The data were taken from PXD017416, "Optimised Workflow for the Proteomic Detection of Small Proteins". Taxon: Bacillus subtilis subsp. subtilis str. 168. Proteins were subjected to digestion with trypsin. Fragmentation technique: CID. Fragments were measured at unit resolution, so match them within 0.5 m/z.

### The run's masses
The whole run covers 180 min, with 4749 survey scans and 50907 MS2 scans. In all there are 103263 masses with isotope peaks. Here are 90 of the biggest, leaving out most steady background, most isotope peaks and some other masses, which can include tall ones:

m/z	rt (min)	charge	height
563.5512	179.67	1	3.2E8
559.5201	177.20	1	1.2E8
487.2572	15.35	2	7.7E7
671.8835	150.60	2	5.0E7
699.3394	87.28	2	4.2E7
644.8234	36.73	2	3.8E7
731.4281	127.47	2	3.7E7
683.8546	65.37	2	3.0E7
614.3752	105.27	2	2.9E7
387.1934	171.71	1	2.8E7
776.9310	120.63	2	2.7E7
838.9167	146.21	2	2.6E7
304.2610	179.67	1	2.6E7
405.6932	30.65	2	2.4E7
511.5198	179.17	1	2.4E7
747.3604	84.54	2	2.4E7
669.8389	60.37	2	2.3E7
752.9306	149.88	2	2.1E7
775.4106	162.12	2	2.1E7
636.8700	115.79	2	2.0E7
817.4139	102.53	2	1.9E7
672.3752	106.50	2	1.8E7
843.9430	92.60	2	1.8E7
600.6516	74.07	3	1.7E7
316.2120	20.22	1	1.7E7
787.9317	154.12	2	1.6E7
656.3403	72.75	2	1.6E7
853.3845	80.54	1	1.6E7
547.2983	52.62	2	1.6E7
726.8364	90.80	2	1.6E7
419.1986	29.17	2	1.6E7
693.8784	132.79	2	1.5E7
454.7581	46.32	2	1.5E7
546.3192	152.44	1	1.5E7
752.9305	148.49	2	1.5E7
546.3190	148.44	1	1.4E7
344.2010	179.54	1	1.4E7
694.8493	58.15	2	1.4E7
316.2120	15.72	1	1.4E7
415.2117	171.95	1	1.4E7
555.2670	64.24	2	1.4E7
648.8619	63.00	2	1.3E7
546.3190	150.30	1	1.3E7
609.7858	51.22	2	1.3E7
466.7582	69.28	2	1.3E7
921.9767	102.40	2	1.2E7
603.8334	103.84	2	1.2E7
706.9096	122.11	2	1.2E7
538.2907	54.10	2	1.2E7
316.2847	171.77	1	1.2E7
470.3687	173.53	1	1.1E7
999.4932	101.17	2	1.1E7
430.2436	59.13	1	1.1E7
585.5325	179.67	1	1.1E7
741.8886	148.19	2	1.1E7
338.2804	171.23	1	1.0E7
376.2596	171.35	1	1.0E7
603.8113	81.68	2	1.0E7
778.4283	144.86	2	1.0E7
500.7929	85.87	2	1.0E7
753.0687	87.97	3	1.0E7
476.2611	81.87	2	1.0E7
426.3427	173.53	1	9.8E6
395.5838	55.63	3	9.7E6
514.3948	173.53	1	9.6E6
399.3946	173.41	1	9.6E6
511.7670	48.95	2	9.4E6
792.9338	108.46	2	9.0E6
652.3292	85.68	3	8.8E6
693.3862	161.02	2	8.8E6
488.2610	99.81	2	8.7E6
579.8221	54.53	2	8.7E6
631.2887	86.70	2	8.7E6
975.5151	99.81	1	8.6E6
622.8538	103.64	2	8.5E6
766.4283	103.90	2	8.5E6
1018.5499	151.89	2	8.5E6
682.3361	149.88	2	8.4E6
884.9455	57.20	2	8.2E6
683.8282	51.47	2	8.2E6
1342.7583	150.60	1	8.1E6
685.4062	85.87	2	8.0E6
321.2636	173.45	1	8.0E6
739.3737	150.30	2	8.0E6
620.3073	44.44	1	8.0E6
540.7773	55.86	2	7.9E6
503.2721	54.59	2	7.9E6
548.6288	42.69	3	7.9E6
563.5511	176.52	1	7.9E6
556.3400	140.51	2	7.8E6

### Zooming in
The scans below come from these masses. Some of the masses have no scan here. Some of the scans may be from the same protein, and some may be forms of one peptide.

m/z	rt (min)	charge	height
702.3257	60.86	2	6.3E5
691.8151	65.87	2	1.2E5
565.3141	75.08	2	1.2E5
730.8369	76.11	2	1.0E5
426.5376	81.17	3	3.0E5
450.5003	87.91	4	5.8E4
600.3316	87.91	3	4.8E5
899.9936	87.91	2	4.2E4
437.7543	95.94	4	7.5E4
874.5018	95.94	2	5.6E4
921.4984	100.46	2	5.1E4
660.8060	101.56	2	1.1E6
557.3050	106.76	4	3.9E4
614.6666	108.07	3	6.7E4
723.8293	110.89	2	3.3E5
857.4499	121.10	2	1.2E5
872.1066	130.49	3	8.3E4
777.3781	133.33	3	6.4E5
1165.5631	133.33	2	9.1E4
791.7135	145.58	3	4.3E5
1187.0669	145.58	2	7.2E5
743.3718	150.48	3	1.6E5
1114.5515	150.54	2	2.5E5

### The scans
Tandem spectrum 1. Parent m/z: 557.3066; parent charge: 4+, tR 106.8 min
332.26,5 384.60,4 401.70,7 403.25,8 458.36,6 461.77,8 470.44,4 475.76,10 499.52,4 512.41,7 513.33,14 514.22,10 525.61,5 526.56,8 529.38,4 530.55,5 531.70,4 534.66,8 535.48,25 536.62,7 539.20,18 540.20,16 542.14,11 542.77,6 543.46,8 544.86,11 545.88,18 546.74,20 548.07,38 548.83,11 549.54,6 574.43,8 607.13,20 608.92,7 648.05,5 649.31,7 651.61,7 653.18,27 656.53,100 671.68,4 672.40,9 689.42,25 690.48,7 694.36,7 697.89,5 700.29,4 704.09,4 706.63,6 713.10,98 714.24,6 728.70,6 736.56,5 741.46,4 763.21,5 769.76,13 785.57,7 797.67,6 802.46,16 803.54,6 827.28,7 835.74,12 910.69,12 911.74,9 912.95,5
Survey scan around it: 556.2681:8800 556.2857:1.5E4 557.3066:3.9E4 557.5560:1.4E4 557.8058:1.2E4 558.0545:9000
Best candidate: KDEETGKPLVDVILDK[Carbamyl]AGQK, 85%
From: 6-phosphogluconate dehydrogenase, NADP(+)-dependent, decarboxylating (gndA, P80859)
Fragment matches: 332.26 = y3+; 403.25 = y4+; 475.76 = b13+++; 542.14 = y15+++; 574.43 = y5+; 607.13 = b11++; 656.53 = b12++; 672.40 = y6-NH3+; 689.42 = y6+; 690.48 = y6+ isotope; 713.10 = b13++; 769.76 = b14++; 802.46 = y7+; 803.54 = y7+ isotope

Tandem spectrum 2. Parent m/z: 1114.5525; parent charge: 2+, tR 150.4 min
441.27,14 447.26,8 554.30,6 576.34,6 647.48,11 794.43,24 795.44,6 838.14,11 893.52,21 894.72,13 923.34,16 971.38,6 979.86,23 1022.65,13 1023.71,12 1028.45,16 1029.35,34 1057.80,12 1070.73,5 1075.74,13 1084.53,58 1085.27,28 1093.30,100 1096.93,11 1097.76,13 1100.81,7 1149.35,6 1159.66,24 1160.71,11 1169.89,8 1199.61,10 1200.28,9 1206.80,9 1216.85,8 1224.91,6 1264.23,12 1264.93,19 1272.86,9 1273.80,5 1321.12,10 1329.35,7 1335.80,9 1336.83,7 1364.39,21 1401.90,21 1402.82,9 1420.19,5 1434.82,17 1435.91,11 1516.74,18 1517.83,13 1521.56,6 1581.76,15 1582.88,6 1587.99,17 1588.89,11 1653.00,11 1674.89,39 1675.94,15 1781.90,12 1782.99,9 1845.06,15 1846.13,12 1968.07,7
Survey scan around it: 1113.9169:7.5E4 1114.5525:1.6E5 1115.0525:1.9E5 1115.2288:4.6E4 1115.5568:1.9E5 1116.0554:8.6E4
Best candidate: [Carbamyl]-QVLGLSADELHEVFAEWNK, 85%
From: 6-phosphogluconate dehydrogenase, NADP(+)-dependent, decarboxylating (gndA, P80859)
Fragment matches: 441.27 = b4+; 447.26 = y3+; 554.30 = b5+; 576.34 = y4+; 647.48 = y5+; 794.43 = y6+; 795.44 = y6+ isotope; 838.14 = y14++; 893.52 = y7+; 923.34 = y16++; 979.86 = y17++; 1022.65 = y8+; 1029.35 = y18++; 1159.66 = y9+; 1160.71 = y9+ isotope; 1206.80 = b11+; 1272.86 = y10+; 1273.80 = y10+ isotope; 1335.80 = b12+; 1336.83 = b12+ isotope; 1401.90 = y11+; 1402.82 = y11+ isotope; 1434.82 = b13+; 1435.91 = b13+ isotope; 1516.74 = y12+; 1517.83 = y12+ isotope; 1581.76 = b14+; 1582.88 = b14+ isotope; 1587.99 = y13+; 1588.89 = y13+ isotope; 1653.00 = b15+; 1674.89 = y14+; 1675.94 = y14+ isotope; 1781.90 = b16+; 1782.99 = b16+ isotope; 1845.06 = y16+; 1846.13 = y16+ isotope; 1968.07 = b17+

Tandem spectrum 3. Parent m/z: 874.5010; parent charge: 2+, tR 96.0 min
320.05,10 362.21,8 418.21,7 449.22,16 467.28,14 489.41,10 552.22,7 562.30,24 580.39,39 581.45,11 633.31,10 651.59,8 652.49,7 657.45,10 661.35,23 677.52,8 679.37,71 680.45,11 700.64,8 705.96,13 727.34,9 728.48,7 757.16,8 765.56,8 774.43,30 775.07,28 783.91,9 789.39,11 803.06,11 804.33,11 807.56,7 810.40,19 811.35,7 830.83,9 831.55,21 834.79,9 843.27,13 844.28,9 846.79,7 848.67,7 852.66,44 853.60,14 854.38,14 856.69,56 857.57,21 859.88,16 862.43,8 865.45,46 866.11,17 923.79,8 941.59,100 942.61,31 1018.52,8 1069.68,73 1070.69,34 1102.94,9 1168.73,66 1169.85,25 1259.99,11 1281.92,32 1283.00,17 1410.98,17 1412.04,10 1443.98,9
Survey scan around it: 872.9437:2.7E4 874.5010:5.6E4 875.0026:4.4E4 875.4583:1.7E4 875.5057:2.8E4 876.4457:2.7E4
Best candidate: EAHELVKPILEAISAK, 99%
From: 6-phosphogluconate dehydrogenase, NADP(+)-dependent, decarboxylating (gndA, P80859)
Fragment matches: 418.21 = y4+; 449.22 = b4-H2O+; 467.28 = b4+; 489.41 = y5+; 552.22 = a5+; 562.30 = b5-H2O+; 580.39 = b5+; 581.45 = b5+ isotope; 661.35 = b6-H2O+; 679.37 = b6+; 680.45 = b6+ isotope; 705.96 = y13++; 765.56 = y14-H2O++; 774.43 = y14++; 789.39 = b7-H2O+; 807.56 = b7+; 865.45 = prec-H2O++; 941.59 = y9+; 942.61 = y9+ isotope; 1069.68 = y10+; 1070.69 = y10+ isotope; 1168.73 = y11+; 1169.85 = y11+ isotope; 1281.92 = y12+; 1283.00 = y12+ isotope; 1410.98 = y13+; 1412.04 = y13+ isotope; 1443.98 = b13+

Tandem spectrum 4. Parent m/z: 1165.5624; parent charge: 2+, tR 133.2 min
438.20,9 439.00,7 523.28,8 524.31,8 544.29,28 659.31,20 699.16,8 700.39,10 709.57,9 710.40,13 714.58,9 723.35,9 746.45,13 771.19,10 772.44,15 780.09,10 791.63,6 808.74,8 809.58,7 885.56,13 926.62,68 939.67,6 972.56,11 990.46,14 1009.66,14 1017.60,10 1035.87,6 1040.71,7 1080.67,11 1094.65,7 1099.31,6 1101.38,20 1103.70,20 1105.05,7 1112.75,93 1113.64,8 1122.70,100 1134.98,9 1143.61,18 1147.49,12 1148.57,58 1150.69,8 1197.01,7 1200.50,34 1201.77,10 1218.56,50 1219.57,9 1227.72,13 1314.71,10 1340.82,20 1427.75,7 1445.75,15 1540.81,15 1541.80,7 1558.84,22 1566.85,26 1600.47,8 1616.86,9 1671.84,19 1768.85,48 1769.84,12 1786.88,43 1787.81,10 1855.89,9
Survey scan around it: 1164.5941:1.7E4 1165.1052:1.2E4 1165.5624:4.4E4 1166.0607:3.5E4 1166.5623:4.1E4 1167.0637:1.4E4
Best candidate: EAYDREPELDNLLLDSYFK, 99%
From: 6-phosphogluconate dehydrogenase, NADP(+)-dependent, decarboxylating (gndA, P80859)
Fragment matches: 544.29 = y4+; 659.31 = y5+; 723.35 = b12++; 746.45 = b6-H2O+; 772.44 = y6+; 780.09 = b13++; 885.56 = y7+; 926.62 = y15++; 972.56 = b8-H2O+; 990.46 = b8+; 1094.65 = y9-H2O+; 1101.38 = y18++; 1112.75 = y9+; 1113.64 = y9+ isotope; 1200.50 = b10-H2O+; 1218.56 = b10+; 1219.57 = b10+ isotope; 1227.72 = y10+; 1340.82 = y11+; 1427.75 = b12-H2O+; 1445.75 = b12+; 1540.81 = b13-H2O+; 1558.84 = b13+; 1566.85 = y13+; 1671.84 = b14+; 1768.85 = b15-H2O+; 1786.88 = b15+; 1787.81 = b15+ isotope; 1855.89 = b16-H2O+

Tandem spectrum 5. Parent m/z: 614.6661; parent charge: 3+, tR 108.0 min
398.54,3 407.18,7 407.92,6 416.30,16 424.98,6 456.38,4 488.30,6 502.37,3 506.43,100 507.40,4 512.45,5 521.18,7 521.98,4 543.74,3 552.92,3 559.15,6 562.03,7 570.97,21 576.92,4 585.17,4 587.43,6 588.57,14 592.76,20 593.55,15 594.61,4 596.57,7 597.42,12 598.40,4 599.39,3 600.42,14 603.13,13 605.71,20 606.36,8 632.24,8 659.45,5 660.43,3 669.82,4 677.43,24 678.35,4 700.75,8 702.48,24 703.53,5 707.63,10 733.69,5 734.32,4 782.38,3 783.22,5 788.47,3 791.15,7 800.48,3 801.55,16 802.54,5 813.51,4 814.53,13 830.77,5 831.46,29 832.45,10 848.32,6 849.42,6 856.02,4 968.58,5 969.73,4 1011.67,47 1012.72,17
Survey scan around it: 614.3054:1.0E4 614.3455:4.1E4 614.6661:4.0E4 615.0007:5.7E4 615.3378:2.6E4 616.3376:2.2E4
Best candidate: unassigned

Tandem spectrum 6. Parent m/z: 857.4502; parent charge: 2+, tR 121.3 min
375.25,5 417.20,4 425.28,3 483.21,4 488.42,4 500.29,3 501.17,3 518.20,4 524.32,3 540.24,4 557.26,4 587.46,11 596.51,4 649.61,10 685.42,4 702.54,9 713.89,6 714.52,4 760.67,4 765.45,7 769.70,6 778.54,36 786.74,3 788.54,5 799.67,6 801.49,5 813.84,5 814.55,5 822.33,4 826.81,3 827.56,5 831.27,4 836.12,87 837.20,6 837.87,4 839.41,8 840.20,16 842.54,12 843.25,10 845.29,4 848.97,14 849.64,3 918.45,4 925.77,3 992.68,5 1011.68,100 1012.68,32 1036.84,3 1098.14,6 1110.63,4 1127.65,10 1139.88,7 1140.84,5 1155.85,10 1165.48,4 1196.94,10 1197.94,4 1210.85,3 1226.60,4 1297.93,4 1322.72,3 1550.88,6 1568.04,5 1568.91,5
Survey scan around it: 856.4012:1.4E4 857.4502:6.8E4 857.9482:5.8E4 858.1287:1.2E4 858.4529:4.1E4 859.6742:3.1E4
Best candidate: [Carbamyl]-DEETGKPLVDVILDK, 85%
From: 6-phosphogluconate dehydrogenase, NADP(+)-dependent, decarboxylating (gndA, P80859)
Fragment matches: 375.25 = y3+; 417.20 = b3+; 488.42 = y4+; 500.29 = b4-H2O+; 518.20 = b4+; 557.26 = b5-H2O+; 587.46 = y5+; 649.61 = y12++; 702.54 = y6+; 778.54 = y14++; 801.49 = y7+; 1011.68 = y9+; 1110.63 = b10-NH3+; 1127.65 = b10+; 1139.88 = y10+; 1140.84 = y10+ isotope; 1196.94 = y11+; 1197.94 = y11+ isotope; 1226.60 = b11+; 1297.93 = y12+; 1322.72 = b12-NH3+; 1550.88 = b14-NH3+; 1568.04 = b14+; 1568.91 = b14+ isotope

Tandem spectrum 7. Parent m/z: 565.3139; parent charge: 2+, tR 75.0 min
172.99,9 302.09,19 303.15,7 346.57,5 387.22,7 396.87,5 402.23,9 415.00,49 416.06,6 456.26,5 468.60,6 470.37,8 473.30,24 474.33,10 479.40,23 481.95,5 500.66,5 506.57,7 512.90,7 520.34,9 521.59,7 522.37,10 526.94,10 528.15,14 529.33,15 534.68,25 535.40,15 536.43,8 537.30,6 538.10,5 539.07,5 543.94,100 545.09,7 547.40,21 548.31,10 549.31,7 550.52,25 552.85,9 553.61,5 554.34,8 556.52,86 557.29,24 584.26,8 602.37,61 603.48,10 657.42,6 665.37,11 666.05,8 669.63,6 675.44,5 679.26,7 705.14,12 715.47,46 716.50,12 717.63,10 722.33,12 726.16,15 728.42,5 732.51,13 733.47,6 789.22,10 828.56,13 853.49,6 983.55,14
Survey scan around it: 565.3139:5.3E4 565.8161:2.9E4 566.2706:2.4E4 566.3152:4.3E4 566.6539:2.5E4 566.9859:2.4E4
Best candidate: [Carbamyl]-EELIEAVRK, 90%
From: 6-phosphogluconate dehydrogenase, NADP(+)-dependent, decarboxylating (gndA, P80859)
Fragment matches: 172.99 = b1+; 302.09 = b2+; 387.22 = a3+; 402.23 = y3+; 415.00 = y7++; 456.26 = y4-NH3+; 473.30 = y4+; 474.33 = y4+ isotope; 479.40 = y8++; 528.15 = b4+; 556.52 = prec-H2O++; 602.37 = y5+; 603.48 = y5+ isotope; 657.42 = b5+; 715.47 = y6+; 716.50 = y6+ isotope; 728.42 = b6+; 828.56 = y7+; 983.55 = b8+

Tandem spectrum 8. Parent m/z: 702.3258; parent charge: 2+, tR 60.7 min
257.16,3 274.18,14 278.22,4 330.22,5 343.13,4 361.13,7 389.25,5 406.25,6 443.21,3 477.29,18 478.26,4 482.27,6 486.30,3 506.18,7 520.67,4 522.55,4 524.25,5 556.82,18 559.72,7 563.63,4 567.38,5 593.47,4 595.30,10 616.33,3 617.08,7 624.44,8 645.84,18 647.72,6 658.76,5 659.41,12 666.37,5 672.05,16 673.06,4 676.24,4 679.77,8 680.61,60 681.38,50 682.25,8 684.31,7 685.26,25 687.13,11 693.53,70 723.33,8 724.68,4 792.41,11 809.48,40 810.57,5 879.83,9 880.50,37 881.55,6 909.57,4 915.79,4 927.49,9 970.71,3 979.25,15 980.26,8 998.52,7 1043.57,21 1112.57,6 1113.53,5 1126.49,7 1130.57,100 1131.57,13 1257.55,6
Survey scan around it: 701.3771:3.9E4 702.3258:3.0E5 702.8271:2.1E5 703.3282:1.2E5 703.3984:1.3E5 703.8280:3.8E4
Best candidate: IC[Carbamidomethyl]SYAQGFAQMK, 99%
From: 6-phosphogluconate dehydrogenase, NADP(+)-dependent, decarboxylating (gndA, P80859)
Fragment matches: 257.16 = b2-NH3+; 274.18 = b2+; 278.22 = y2+; 343.13 = b3-H2O+; 361.13 = b3+; 389.25 = y3-NH3+; 406.25 = y3+; 477.29 = y4+; 478.26 = y4+ isotope; 506.18 = b4-H2O+; 524.25 = b4+; 556.82 = y10-H2O++; 567.38 = a5+; 595.30 = b5+; 624.44 = y5+; 645.84 = y11++; 681.38 = y6+; 682.25 = y6+ isotope; 693.53 = prec-H2O++; 723.33 = b6+; 792.41 = y7-NH3+; 809.48 = y7+; 810.57 = y7+ isotope; 880.50 = y8+; 881.55 = y8+ isotope; 909.57 = b8-H2O+; 927.49 = b8+; 998.52 = b9+; 1043.57 = y9+; 1112.57 = y10-H2O+; 1126.49 = b10+; 1130.57 = y10+; 1131.57 = y10+ isotope; 1257.55 = b11+

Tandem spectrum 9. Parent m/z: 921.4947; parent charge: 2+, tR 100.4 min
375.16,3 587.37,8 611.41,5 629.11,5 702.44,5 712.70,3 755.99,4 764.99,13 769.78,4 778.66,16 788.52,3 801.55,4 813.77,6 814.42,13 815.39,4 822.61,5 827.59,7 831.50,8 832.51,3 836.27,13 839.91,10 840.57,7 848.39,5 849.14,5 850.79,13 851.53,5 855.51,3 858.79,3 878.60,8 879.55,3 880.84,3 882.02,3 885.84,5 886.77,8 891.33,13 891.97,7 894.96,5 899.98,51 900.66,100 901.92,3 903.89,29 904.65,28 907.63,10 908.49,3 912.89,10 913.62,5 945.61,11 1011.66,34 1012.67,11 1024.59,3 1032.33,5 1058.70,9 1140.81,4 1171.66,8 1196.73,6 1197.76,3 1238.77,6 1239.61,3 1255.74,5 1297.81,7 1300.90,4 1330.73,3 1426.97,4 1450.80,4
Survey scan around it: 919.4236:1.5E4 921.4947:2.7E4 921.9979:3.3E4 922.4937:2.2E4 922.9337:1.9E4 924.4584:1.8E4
Best candidate: K[Carbamyl]DEETGKPLVDVILDK, 45% / [Carbamyl]-KDEETGKPLVDVILDK, 45%
Same sequence; the site is what is uncertain.
From: 6-phosphogluconate dehydrogenase, NADP(+)-dependent, decarboxylating (gndA, P80859)
Fragment matches for the leading candidate: 375.16 = y3+; 587.37 = y5+; 702.44 = y6+; 778.66 = y14++; 801.55 = y7+; 814.42 = b7-NH3+; 815.39 = b7-NH3+ isotope; 831.50 = b7+; 832.51 = b7+ isotope; 836.27 = y15++; 1011.66 = y9+; 1012.67 = y9+ isotope; 1024.59 = b9-NH3+; 1140.81 = b10+; 1196.73 = y11+; 1197.76 = y11+ isotope; 1238.77 = b11-NH3+; 1239.61 = b11-NH3+ isotope; 1255.74 = b11+; 1297.81 = y12+; 1426.97 = y13+; 1450.80 = b13-NH3+

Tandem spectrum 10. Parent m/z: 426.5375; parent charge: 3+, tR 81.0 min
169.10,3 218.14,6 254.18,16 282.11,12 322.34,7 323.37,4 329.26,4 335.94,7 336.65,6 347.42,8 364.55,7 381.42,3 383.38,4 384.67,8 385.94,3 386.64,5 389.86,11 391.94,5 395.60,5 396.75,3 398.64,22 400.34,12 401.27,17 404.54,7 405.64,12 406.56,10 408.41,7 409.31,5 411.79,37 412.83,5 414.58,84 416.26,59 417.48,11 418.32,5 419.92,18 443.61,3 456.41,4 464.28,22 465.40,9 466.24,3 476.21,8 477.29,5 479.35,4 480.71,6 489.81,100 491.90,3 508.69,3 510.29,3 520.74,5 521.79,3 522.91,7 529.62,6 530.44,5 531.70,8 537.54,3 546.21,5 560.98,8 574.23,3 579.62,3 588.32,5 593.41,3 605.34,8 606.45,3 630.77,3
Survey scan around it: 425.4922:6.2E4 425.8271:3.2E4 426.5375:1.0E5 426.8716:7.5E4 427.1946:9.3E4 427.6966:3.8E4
Best candidate: EGIFHTEWMK, 98%
From: 6-phosphogluconate dehydrogenase, NADP(+)-dependent, decarboxylating (gndA, P80859)
Fragment matches: 282.11 = b3-H2O+; 398.64 = b7-H2O++; 416.26 = y6++; 464.28 = y3+; 465.40 = y3+ isotope; 489.81 = y7++; 593.41 = y4+

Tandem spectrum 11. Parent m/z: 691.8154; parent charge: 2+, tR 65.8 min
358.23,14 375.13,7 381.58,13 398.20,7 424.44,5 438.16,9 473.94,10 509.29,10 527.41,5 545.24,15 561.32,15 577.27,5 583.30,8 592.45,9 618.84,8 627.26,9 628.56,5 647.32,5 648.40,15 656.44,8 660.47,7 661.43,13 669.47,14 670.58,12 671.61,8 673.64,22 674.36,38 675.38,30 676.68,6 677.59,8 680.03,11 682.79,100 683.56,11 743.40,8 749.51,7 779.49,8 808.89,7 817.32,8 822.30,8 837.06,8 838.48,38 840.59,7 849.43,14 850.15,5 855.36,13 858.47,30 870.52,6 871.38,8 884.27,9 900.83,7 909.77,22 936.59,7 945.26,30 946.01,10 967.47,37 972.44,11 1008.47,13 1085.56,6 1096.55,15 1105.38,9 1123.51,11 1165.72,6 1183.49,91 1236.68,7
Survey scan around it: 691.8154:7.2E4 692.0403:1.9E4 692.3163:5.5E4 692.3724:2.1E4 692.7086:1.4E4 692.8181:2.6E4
Best candidate: [Carbamidomethyl]-AASEEYNWDLK, 60%
From: 6-phosphogluconate dehydrogenase, NADP(+)-dependent, decarboxylating (gndA, P80859), if the peptide is right
Fragment matches: 358.23 = y3-NH3+; 375.13 = y3+; 398.20 = b4-H2O+; 545.24 = b5+; 561.32 = y4+; 583.30 = y9-H2O++; 592.45 = y9++; 675.38 = y5+; 682.79 = prec-H2O++; 822.30 = b7+; 838.48 = y6+; 967.47 = y7+; 1008.47 = b8+; 1096.55 = y8+; 1105.38 = b9-H2O+; 1123.51 = b9+; 1183.49 = y9+

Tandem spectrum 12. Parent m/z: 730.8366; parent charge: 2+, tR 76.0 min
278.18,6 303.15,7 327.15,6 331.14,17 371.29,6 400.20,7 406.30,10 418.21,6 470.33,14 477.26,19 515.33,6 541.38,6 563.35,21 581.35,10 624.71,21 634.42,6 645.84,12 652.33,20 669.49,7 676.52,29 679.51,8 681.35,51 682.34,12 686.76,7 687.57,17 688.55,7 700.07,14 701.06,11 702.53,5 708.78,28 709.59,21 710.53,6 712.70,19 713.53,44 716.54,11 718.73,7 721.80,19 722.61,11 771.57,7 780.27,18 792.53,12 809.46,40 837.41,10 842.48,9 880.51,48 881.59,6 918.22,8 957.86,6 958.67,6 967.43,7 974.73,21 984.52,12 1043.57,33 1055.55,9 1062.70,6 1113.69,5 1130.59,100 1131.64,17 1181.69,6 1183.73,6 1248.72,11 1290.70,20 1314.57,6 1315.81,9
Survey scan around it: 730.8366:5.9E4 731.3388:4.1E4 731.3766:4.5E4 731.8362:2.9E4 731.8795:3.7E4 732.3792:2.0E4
Compared with scan 8, this peptide measures about 57.02 Da heavier. Recurring here: scan 8's y3+, y4+, y6+, y7+, y8+, y9+, y10+ and y11++. Moved by the same mass: that scan's b2+ to 331.14, b3+ to 418.21, b4+ to 581.35, b5+ to 652.33, b6+ to 780.27.
Best candidate: [Carbamidomethyl]-IC[Carbamidomethyl]SYAQGFAQMK, 85%
From: 6-phosphogluconate dehydrogenase, NADP(+)-dependent, decarboxylating (gndA, P80859)
Fragment matches: 278.18 = y2+; 303.15 = a2+; 331.14 = b2+; 400.20 = b3-H2O+; 406.30 = y3+; 418.21 = b3+; 477.26 = y4+; 563.35 = b4-H2O+; 581.35 = b4+; 634.42 = b5-H2O+; 645.84 = y11++; 652.33 = b5+; 681.35 = y6+; 682.34 = y6+ isotope; 721.80 = prec-H2O++; 780.27 = b6+; 809.46 = y7+; 837.41 = b7+; 880.51 = y8+; 881.59 = y8+ isotope; 967.43 = b8-NH3+; 984.52 = b8+; 1043.57 = y9+; 1055.55 = b9+; 1113.69 = y10-NH3+; 1130.59 = y10+; 1131.64 = y10+ isotope; 1183.73 = b10+; 1290.70 = y11+; 1314.57 = b11+

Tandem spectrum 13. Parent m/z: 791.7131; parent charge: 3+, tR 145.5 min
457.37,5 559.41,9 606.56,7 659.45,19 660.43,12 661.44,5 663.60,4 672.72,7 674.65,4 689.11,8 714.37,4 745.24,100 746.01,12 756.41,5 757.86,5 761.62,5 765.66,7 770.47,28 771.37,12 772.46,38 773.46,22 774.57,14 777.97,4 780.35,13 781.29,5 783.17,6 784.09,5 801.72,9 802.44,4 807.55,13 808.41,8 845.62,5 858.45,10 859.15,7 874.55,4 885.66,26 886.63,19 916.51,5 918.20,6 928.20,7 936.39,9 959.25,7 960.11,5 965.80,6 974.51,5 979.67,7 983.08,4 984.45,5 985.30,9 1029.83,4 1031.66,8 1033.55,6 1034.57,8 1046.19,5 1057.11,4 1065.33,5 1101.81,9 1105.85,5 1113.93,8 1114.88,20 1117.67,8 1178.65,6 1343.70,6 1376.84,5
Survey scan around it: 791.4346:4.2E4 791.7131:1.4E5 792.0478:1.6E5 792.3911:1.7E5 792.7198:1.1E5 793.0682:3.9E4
Against scan 4, the neutral mass is about 43.01 Da heavier. The peaks in common include that scan's y5+, y6+ and y7+. Moved by the same mass, divided by the ion's charge: that scan's b8+ to 1033.55, b12++ to 745.24, b13++ to 801.72.
Best candidate: [Carbamyl]-EAYDREPELDNLLLDSYFK, 85%
From: 6-phosphogluconate dehydrogenase, NADP(+)-dependent, decarboxylating (gndA, P80859)
Fragment matches: 457.37 = y3+; 659.45 = y5+; 745.24 = b12++; 772.46 = y6+; 773.46 = y6+ isotope; 801.72 = b13++; 807.55 = b6+; 808.41 = b6+ isotope; 885.66 = y7+; 959.25 = b16++; 1033.55 = b8+

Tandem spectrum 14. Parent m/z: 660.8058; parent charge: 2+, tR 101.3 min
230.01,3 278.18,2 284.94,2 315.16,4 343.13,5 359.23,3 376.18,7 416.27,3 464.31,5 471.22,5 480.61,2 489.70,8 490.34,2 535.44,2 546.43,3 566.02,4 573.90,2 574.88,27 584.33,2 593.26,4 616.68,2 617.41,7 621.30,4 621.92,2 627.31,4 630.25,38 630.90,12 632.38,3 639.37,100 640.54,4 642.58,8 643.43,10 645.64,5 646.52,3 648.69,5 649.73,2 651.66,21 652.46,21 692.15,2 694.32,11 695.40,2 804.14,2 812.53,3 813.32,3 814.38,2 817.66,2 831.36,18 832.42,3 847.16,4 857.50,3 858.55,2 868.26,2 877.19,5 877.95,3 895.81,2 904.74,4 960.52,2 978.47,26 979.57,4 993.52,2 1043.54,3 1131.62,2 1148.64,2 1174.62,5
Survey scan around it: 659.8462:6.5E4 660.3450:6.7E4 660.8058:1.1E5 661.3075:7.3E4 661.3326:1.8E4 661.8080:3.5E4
Relative to scan 10, the neutral mass is about 43.01 Da heavier. Recurring here: that scan's y3+, y4+, y6++ and y7++.
Best candidate: [Carbamyl]-EGIFHTEWMK, 85%
From: 6-phosphogluconate dehydrogenase, NADP(+)-dependent, decarboxylating (gndA, P80859)
Fragment matches: 230.01 = b2+; 278.18 = y2+; 315.16 = a3+; 343.13 = b3+; 416.27 = y6++; 464.31 = y3+; 489.70 = y7++; 546.43 = y8++; 574.88 = y9++; 593.26 = y4+; 627.31 = b5+; 651.66 = prec-H2O++; 694.32 = y5+; 695.40 = y5+ isotope; 813.32 = y6-H2O+; 831.36 = y6+; 832.42 = y6+ isotope; 857.50 = b7+; 858.55 = b7+ isotope; 960.52 = y7-H2O+; 978.47 = y7+; 979.57 = y7+ isotope; 1043.54 = b8+; 1174.62 = b9+

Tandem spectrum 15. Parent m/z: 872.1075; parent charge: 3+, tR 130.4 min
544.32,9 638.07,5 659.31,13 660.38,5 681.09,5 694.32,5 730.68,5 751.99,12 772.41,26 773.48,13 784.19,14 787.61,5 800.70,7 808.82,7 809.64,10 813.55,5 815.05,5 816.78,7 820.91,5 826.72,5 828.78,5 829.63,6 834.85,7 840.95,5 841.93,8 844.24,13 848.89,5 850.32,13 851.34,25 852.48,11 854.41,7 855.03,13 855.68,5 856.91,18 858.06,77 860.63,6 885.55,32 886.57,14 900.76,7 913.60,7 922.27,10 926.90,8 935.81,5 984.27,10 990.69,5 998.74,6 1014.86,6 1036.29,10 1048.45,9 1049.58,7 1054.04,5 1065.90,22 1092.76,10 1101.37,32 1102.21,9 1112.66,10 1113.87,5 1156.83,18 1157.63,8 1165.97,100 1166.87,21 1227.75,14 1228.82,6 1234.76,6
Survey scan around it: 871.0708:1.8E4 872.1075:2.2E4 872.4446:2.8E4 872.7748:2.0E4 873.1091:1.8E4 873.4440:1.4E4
Relative to scan 13, this peptide measures about 241.18 Da heavier. The peaks in common include scan 13's y5+, y6+ and y7+. Moved by the same mass, divided by the ion's charge: scan 13's b6+ to 1048.45 (b8+ here), b13++ to 922.27 (b15++ here).
Best candidate: [Carbamyl]-IKEAYDREPELDNLLLDSYFK, 60% / IK[Carbamyl]EAYDREPELDNLLLDSYFK, 20%
Same sequence; the site is what is uncertain.
From: 6-phosphogluconate dehydrogenase, NADP(+)-dependent, decarboxylating (gndA, P80859)
Fragment matches for the leading candidate: 544.32 = y4+; 638.07 = b10++; 659.31 = y5+; 660.38 = y5+ isotope; 751.99 = b12++; 772.41 = y6+; 773.48 = y6+ isotope; 784.19 = y13++; 885.55 = y7+; 886.57 = y7+ isotope; 922.27 = b15++; 926.90 = y15++; 984.27 = y16++; 998.74 = y8+; 1036.29 = b17++; 1048.45 = b8+; 1049.58 = b8+ isotope; 1065.90 = y17++; 1101.37 = y18++; 1112.66 = y9+; 1156.83 = y19-H2O++; 1165.97 = y19++; 1227.75 = y10+; 1228.82 = y10+ isotope; 1234.76 = b20++

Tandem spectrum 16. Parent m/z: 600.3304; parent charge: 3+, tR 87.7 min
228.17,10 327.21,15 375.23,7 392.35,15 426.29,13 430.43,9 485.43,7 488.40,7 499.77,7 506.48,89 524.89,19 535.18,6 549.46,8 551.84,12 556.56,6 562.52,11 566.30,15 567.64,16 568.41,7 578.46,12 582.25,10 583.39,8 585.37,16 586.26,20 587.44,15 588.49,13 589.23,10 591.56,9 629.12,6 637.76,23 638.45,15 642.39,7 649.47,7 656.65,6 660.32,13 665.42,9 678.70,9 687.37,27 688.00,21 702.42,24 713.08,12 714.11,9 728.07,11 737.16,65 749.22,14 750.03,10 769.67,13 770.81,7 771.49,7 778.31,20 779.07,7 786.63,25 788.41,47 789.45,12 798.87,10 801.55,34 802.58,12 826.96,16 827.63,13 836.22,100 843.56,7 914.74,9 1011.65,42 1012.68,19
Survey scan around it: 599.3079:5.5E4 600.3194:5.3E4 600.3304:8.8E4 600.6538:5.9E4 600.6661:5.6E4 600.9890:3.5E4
Against scan 6, this peptide measures about 85.08 Da heavier. The peaks in common include that scan's y3+, y4+, y5+, y6+, y7+, y9+ and y12++.
Best candidate: KDEETGKPLVDVILDK, 99%
From: 6-phosphogluconate dehydrogenase, NADP(+)-dependent, decarboxylating (gndA, P80859)
Fragment matches: 375.23 = y3+; 488.40 = y4+; 499.77 = b9++; 506.48 = y9++; 549.46 = b10++; 586.26 = b5-NH3+; 587.44 = y5+; 642.39 = b6-H2O+; 649.47 = y12++; 656.65 = b12++; 660.32 = b6+; 702.42 = y6+; 713.08 = b13++; 769.67 = b14++ or y14-H2O++; 771.49 = b7-NH3+; 788.41 = b7+; 789.45 = b7+ isotope; 801.55 = y7+; 802.58 = y7+ isotope; 826.96 = b15++ or y15-H2O++; 836.22 = y15++; 1011.65 = y9+; 1012.68 = y9+ isotope

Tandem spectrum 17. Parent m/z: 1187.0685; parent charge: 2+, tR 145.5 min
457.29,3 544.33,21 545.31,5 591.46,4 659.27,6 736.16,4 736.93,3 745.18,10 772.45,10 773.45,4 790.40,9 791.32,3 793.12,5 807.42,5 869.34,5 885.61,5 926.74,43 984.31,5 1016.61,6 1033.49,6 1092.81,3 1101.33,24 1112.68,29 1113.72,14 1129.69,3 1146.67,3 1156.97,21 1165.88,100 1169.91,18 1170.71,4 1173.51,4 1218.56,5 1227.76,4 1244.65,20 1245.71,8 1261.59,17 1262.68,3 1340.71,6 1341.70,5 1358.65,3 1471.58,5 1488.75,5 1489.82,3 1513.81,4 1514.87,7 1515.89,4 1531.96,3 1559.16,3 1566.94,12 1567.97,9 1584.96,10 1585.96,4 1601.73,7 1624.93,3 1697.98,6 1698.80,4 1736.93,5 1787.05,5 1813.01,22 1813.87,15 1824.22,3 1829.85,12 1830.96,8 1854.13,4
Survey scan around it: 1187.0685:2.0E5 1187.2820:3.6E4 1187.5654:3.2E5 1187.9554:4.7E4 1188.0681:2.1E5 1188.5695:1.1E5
Same neutral mass as scan 13, at another charge and at about the same time. The peaks in common include that scan's b6+, b8+, b12++, y3+, y5+, y6+ and y7+.
Best candidate: [Carbamyl]-EAYDREPELDNLLLDSYFK, 85%
From: 6-phosphogluconate dehydrogenase, NADP(+)-dependent, decarboxylating (gndA, P80859)
Fragment matches: 457.29 = y3+; 544.33 = y4+; 545.31 = y4+ isotope; 659.27 = y5+; 745.18 = b12++; 772.45 = y6+; 773.45 = y6+ isotope; 790.40 = b6-NH3+; 791.32 = b6-NH3+ isotope; 807.42 = b6+; 885.61 = y7+; 926.74 = y15++; 1033.49 = b8+; 1101.33 = y18++; 1112.68 = y9+; 1113.72 = y9+ isotope; 1146.67 = b9+; 1227.76 = y10+; 1244.65 = b10-NH3+; 1245.71 = b10-NH3+ isotope; 1261.59 = b10+; 1262.68 = b10+ isotope; 1340.71 = y11+; 1341.70 = y11+ isotope; 1358.65 = b11-NH3+; 1488.75 = b12+; 1489.82 = b12+ isotope; 1566.94 = y13+; 1567.97 = y13+ isotope; 1601.73 = b13+; 1697.98 = b14-NH3+; 1698.80 = b14-NH3+ isotope; 1813.01 = b15-NH3+; 1813.87 = b15-NH3+ isotope; 1829.85 = b15+; 1830.96 = b15+ isotope

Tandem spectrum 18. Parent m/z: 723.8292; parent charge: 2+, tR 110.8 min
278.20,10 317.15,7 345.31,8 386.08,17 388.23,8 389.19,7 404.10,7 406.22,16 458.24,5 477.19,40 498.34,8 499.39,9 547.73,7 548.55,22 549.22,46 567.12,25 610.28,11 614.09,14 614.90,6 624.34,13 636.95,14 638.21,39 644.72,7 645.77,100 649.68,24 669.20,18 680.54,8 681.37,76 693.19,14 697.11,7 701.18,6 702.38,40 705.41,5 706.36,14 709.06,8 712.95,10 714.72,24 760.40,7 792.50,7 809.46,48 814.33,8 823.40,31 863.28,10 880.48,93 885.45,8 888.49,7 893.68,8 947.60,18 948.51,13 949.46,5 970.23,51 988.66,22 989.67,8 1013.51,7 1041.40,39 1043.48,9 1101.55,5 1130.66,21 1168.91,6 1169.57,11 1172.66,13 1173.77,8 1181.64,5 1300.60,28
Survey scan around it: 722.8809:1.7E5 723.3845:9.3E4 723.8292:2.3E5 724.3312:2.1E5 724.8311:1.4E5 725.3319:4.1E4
Against scan 12, the neutral mass is about 14.01 Da lighter. Recurring here: that scan's y3+, y4+, y6+, y7+, y8+, y9+, y10+ and y11++. Shifted by that mass: scan 12's b2+ to 317.15, b3+ to 404.10, b4+ to 567.12, b5+ to 638.21, b7+ to 823.40.
Best candidate: [Carbamyl]-IC[Carbamidomethyl]SYAQGFAQMK, 90%
From: 6-phosphogluconate dehydrogenase, NADP(+)-dependent, decarboxylating (gndA, P80859)
Fragment matches: 278.20 = y2+; 317.15 = b2+; 386.08 = b3-H2O+; 388.23 = y3-H2O+; 404.10 = b3+; 406.22 = y3+; 477.19 = y4+; 549.22 = b4-H2O+; 567.12 = b4+; 610.28 = a5+; 624.34 = y5+; 636.95 = y11-H2O++; 638.21 = b5+; 645.77 = y11++; 681.37 = y6+; 714.72 = prec-H2O++; 792.50 = y7-NH3+; 809.46 = y7+; 823.40 = b7+; 880.48 = y8+; 970.23 = b8+; 1013.51 = a9+; 1041.40 = b9+; 1043.48 = y9+; 1130.66 = y10+; 1169.57 = b10+; 1300.60 = b11+

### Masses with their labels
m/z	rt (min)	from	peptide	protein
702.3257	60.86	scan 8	IC[Carbamidomethyl]SYAQGFAQMK	gndA
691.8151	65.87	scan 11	[Carbamidomethyl]-AASEEYNWDLK (uncertain)	gndA, if the peptide is right
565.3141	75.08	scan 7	[Carbamyl]-EELIEAVRK	gndA
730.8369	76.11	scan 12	[Carbamidomethyl]-IC[Carbamidomethyl]SYAQGFAQMK	gndA
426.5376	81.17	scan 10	EGIFHTEWMK	gndA
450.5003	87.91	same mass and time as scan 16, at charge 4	KDEETGKPLVDVILDK	gndA
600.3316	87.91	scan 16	KDEETGKPLVDVILDK	gndA
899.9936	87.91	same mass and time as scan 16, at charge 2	KDEETGKPLVDVILDK	gndA
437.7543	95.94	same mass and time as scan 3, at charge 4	EAHELVKPILEAISAK	gndA
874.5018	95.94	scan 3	EAHELVKPILEAISAK	gndA
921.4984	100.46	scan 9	K[Carbamyl]DEETGKPLVDVILDK (site uncertain)	gndA
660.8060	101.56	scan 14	[Carbamyl]-EGIFHTEWMK	gndA
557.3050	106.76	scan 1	KDEETGKPLVDVILDK[Carbamyl]AGQK	gndA
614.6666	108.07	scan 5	no label	-
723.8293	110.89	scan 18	[Carbamyl]-IC[Carbamidomethyl]SYAQGFAQMK	gndA
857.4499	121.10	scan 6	[Carbamyl]-DEETGKPLVDVILDK	gndA
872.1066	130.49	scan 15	[Carbamyl]-IKEAYDREPELDNLLLDSYFK (site uncertain)	gndA
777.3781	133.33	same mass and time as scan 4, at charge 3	EAYDREPELDNLLLDSYFK	gndA
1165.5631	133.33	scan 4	EAYDREPELDNLLLDSYFK	gndA
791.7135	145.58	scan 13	[Carbamyl]-EAYDREPELDNLLLDSYFK	gndA
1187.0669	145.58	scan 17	[Carbamyl]-EAYDREPELDNLLLDSYFK	gndA
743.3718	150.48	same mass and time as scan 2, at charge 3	[Carbamyl]-QVLGLSADELHEVFAEWNK	gndA
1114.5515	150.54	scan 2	[Carbamyl]-QVLGLSADELHEVFAEWNK	gndA

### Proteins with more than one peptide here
- Scans 1, 2, 3, 4, 6, 7, 8, 9, 10, 12, 13, 14, 15, 16, 17 and 18: 10 peptides of 6-phosphogluconate dehydrogenase, NADP(+)-dependent, decarboxylating (gndA, P80859). These scans cover residues 147-162, 205-223, 241-260, 316-324, 331-342, 375-395 and 460-469 of its 469 residues. Scan 11 may belong here too.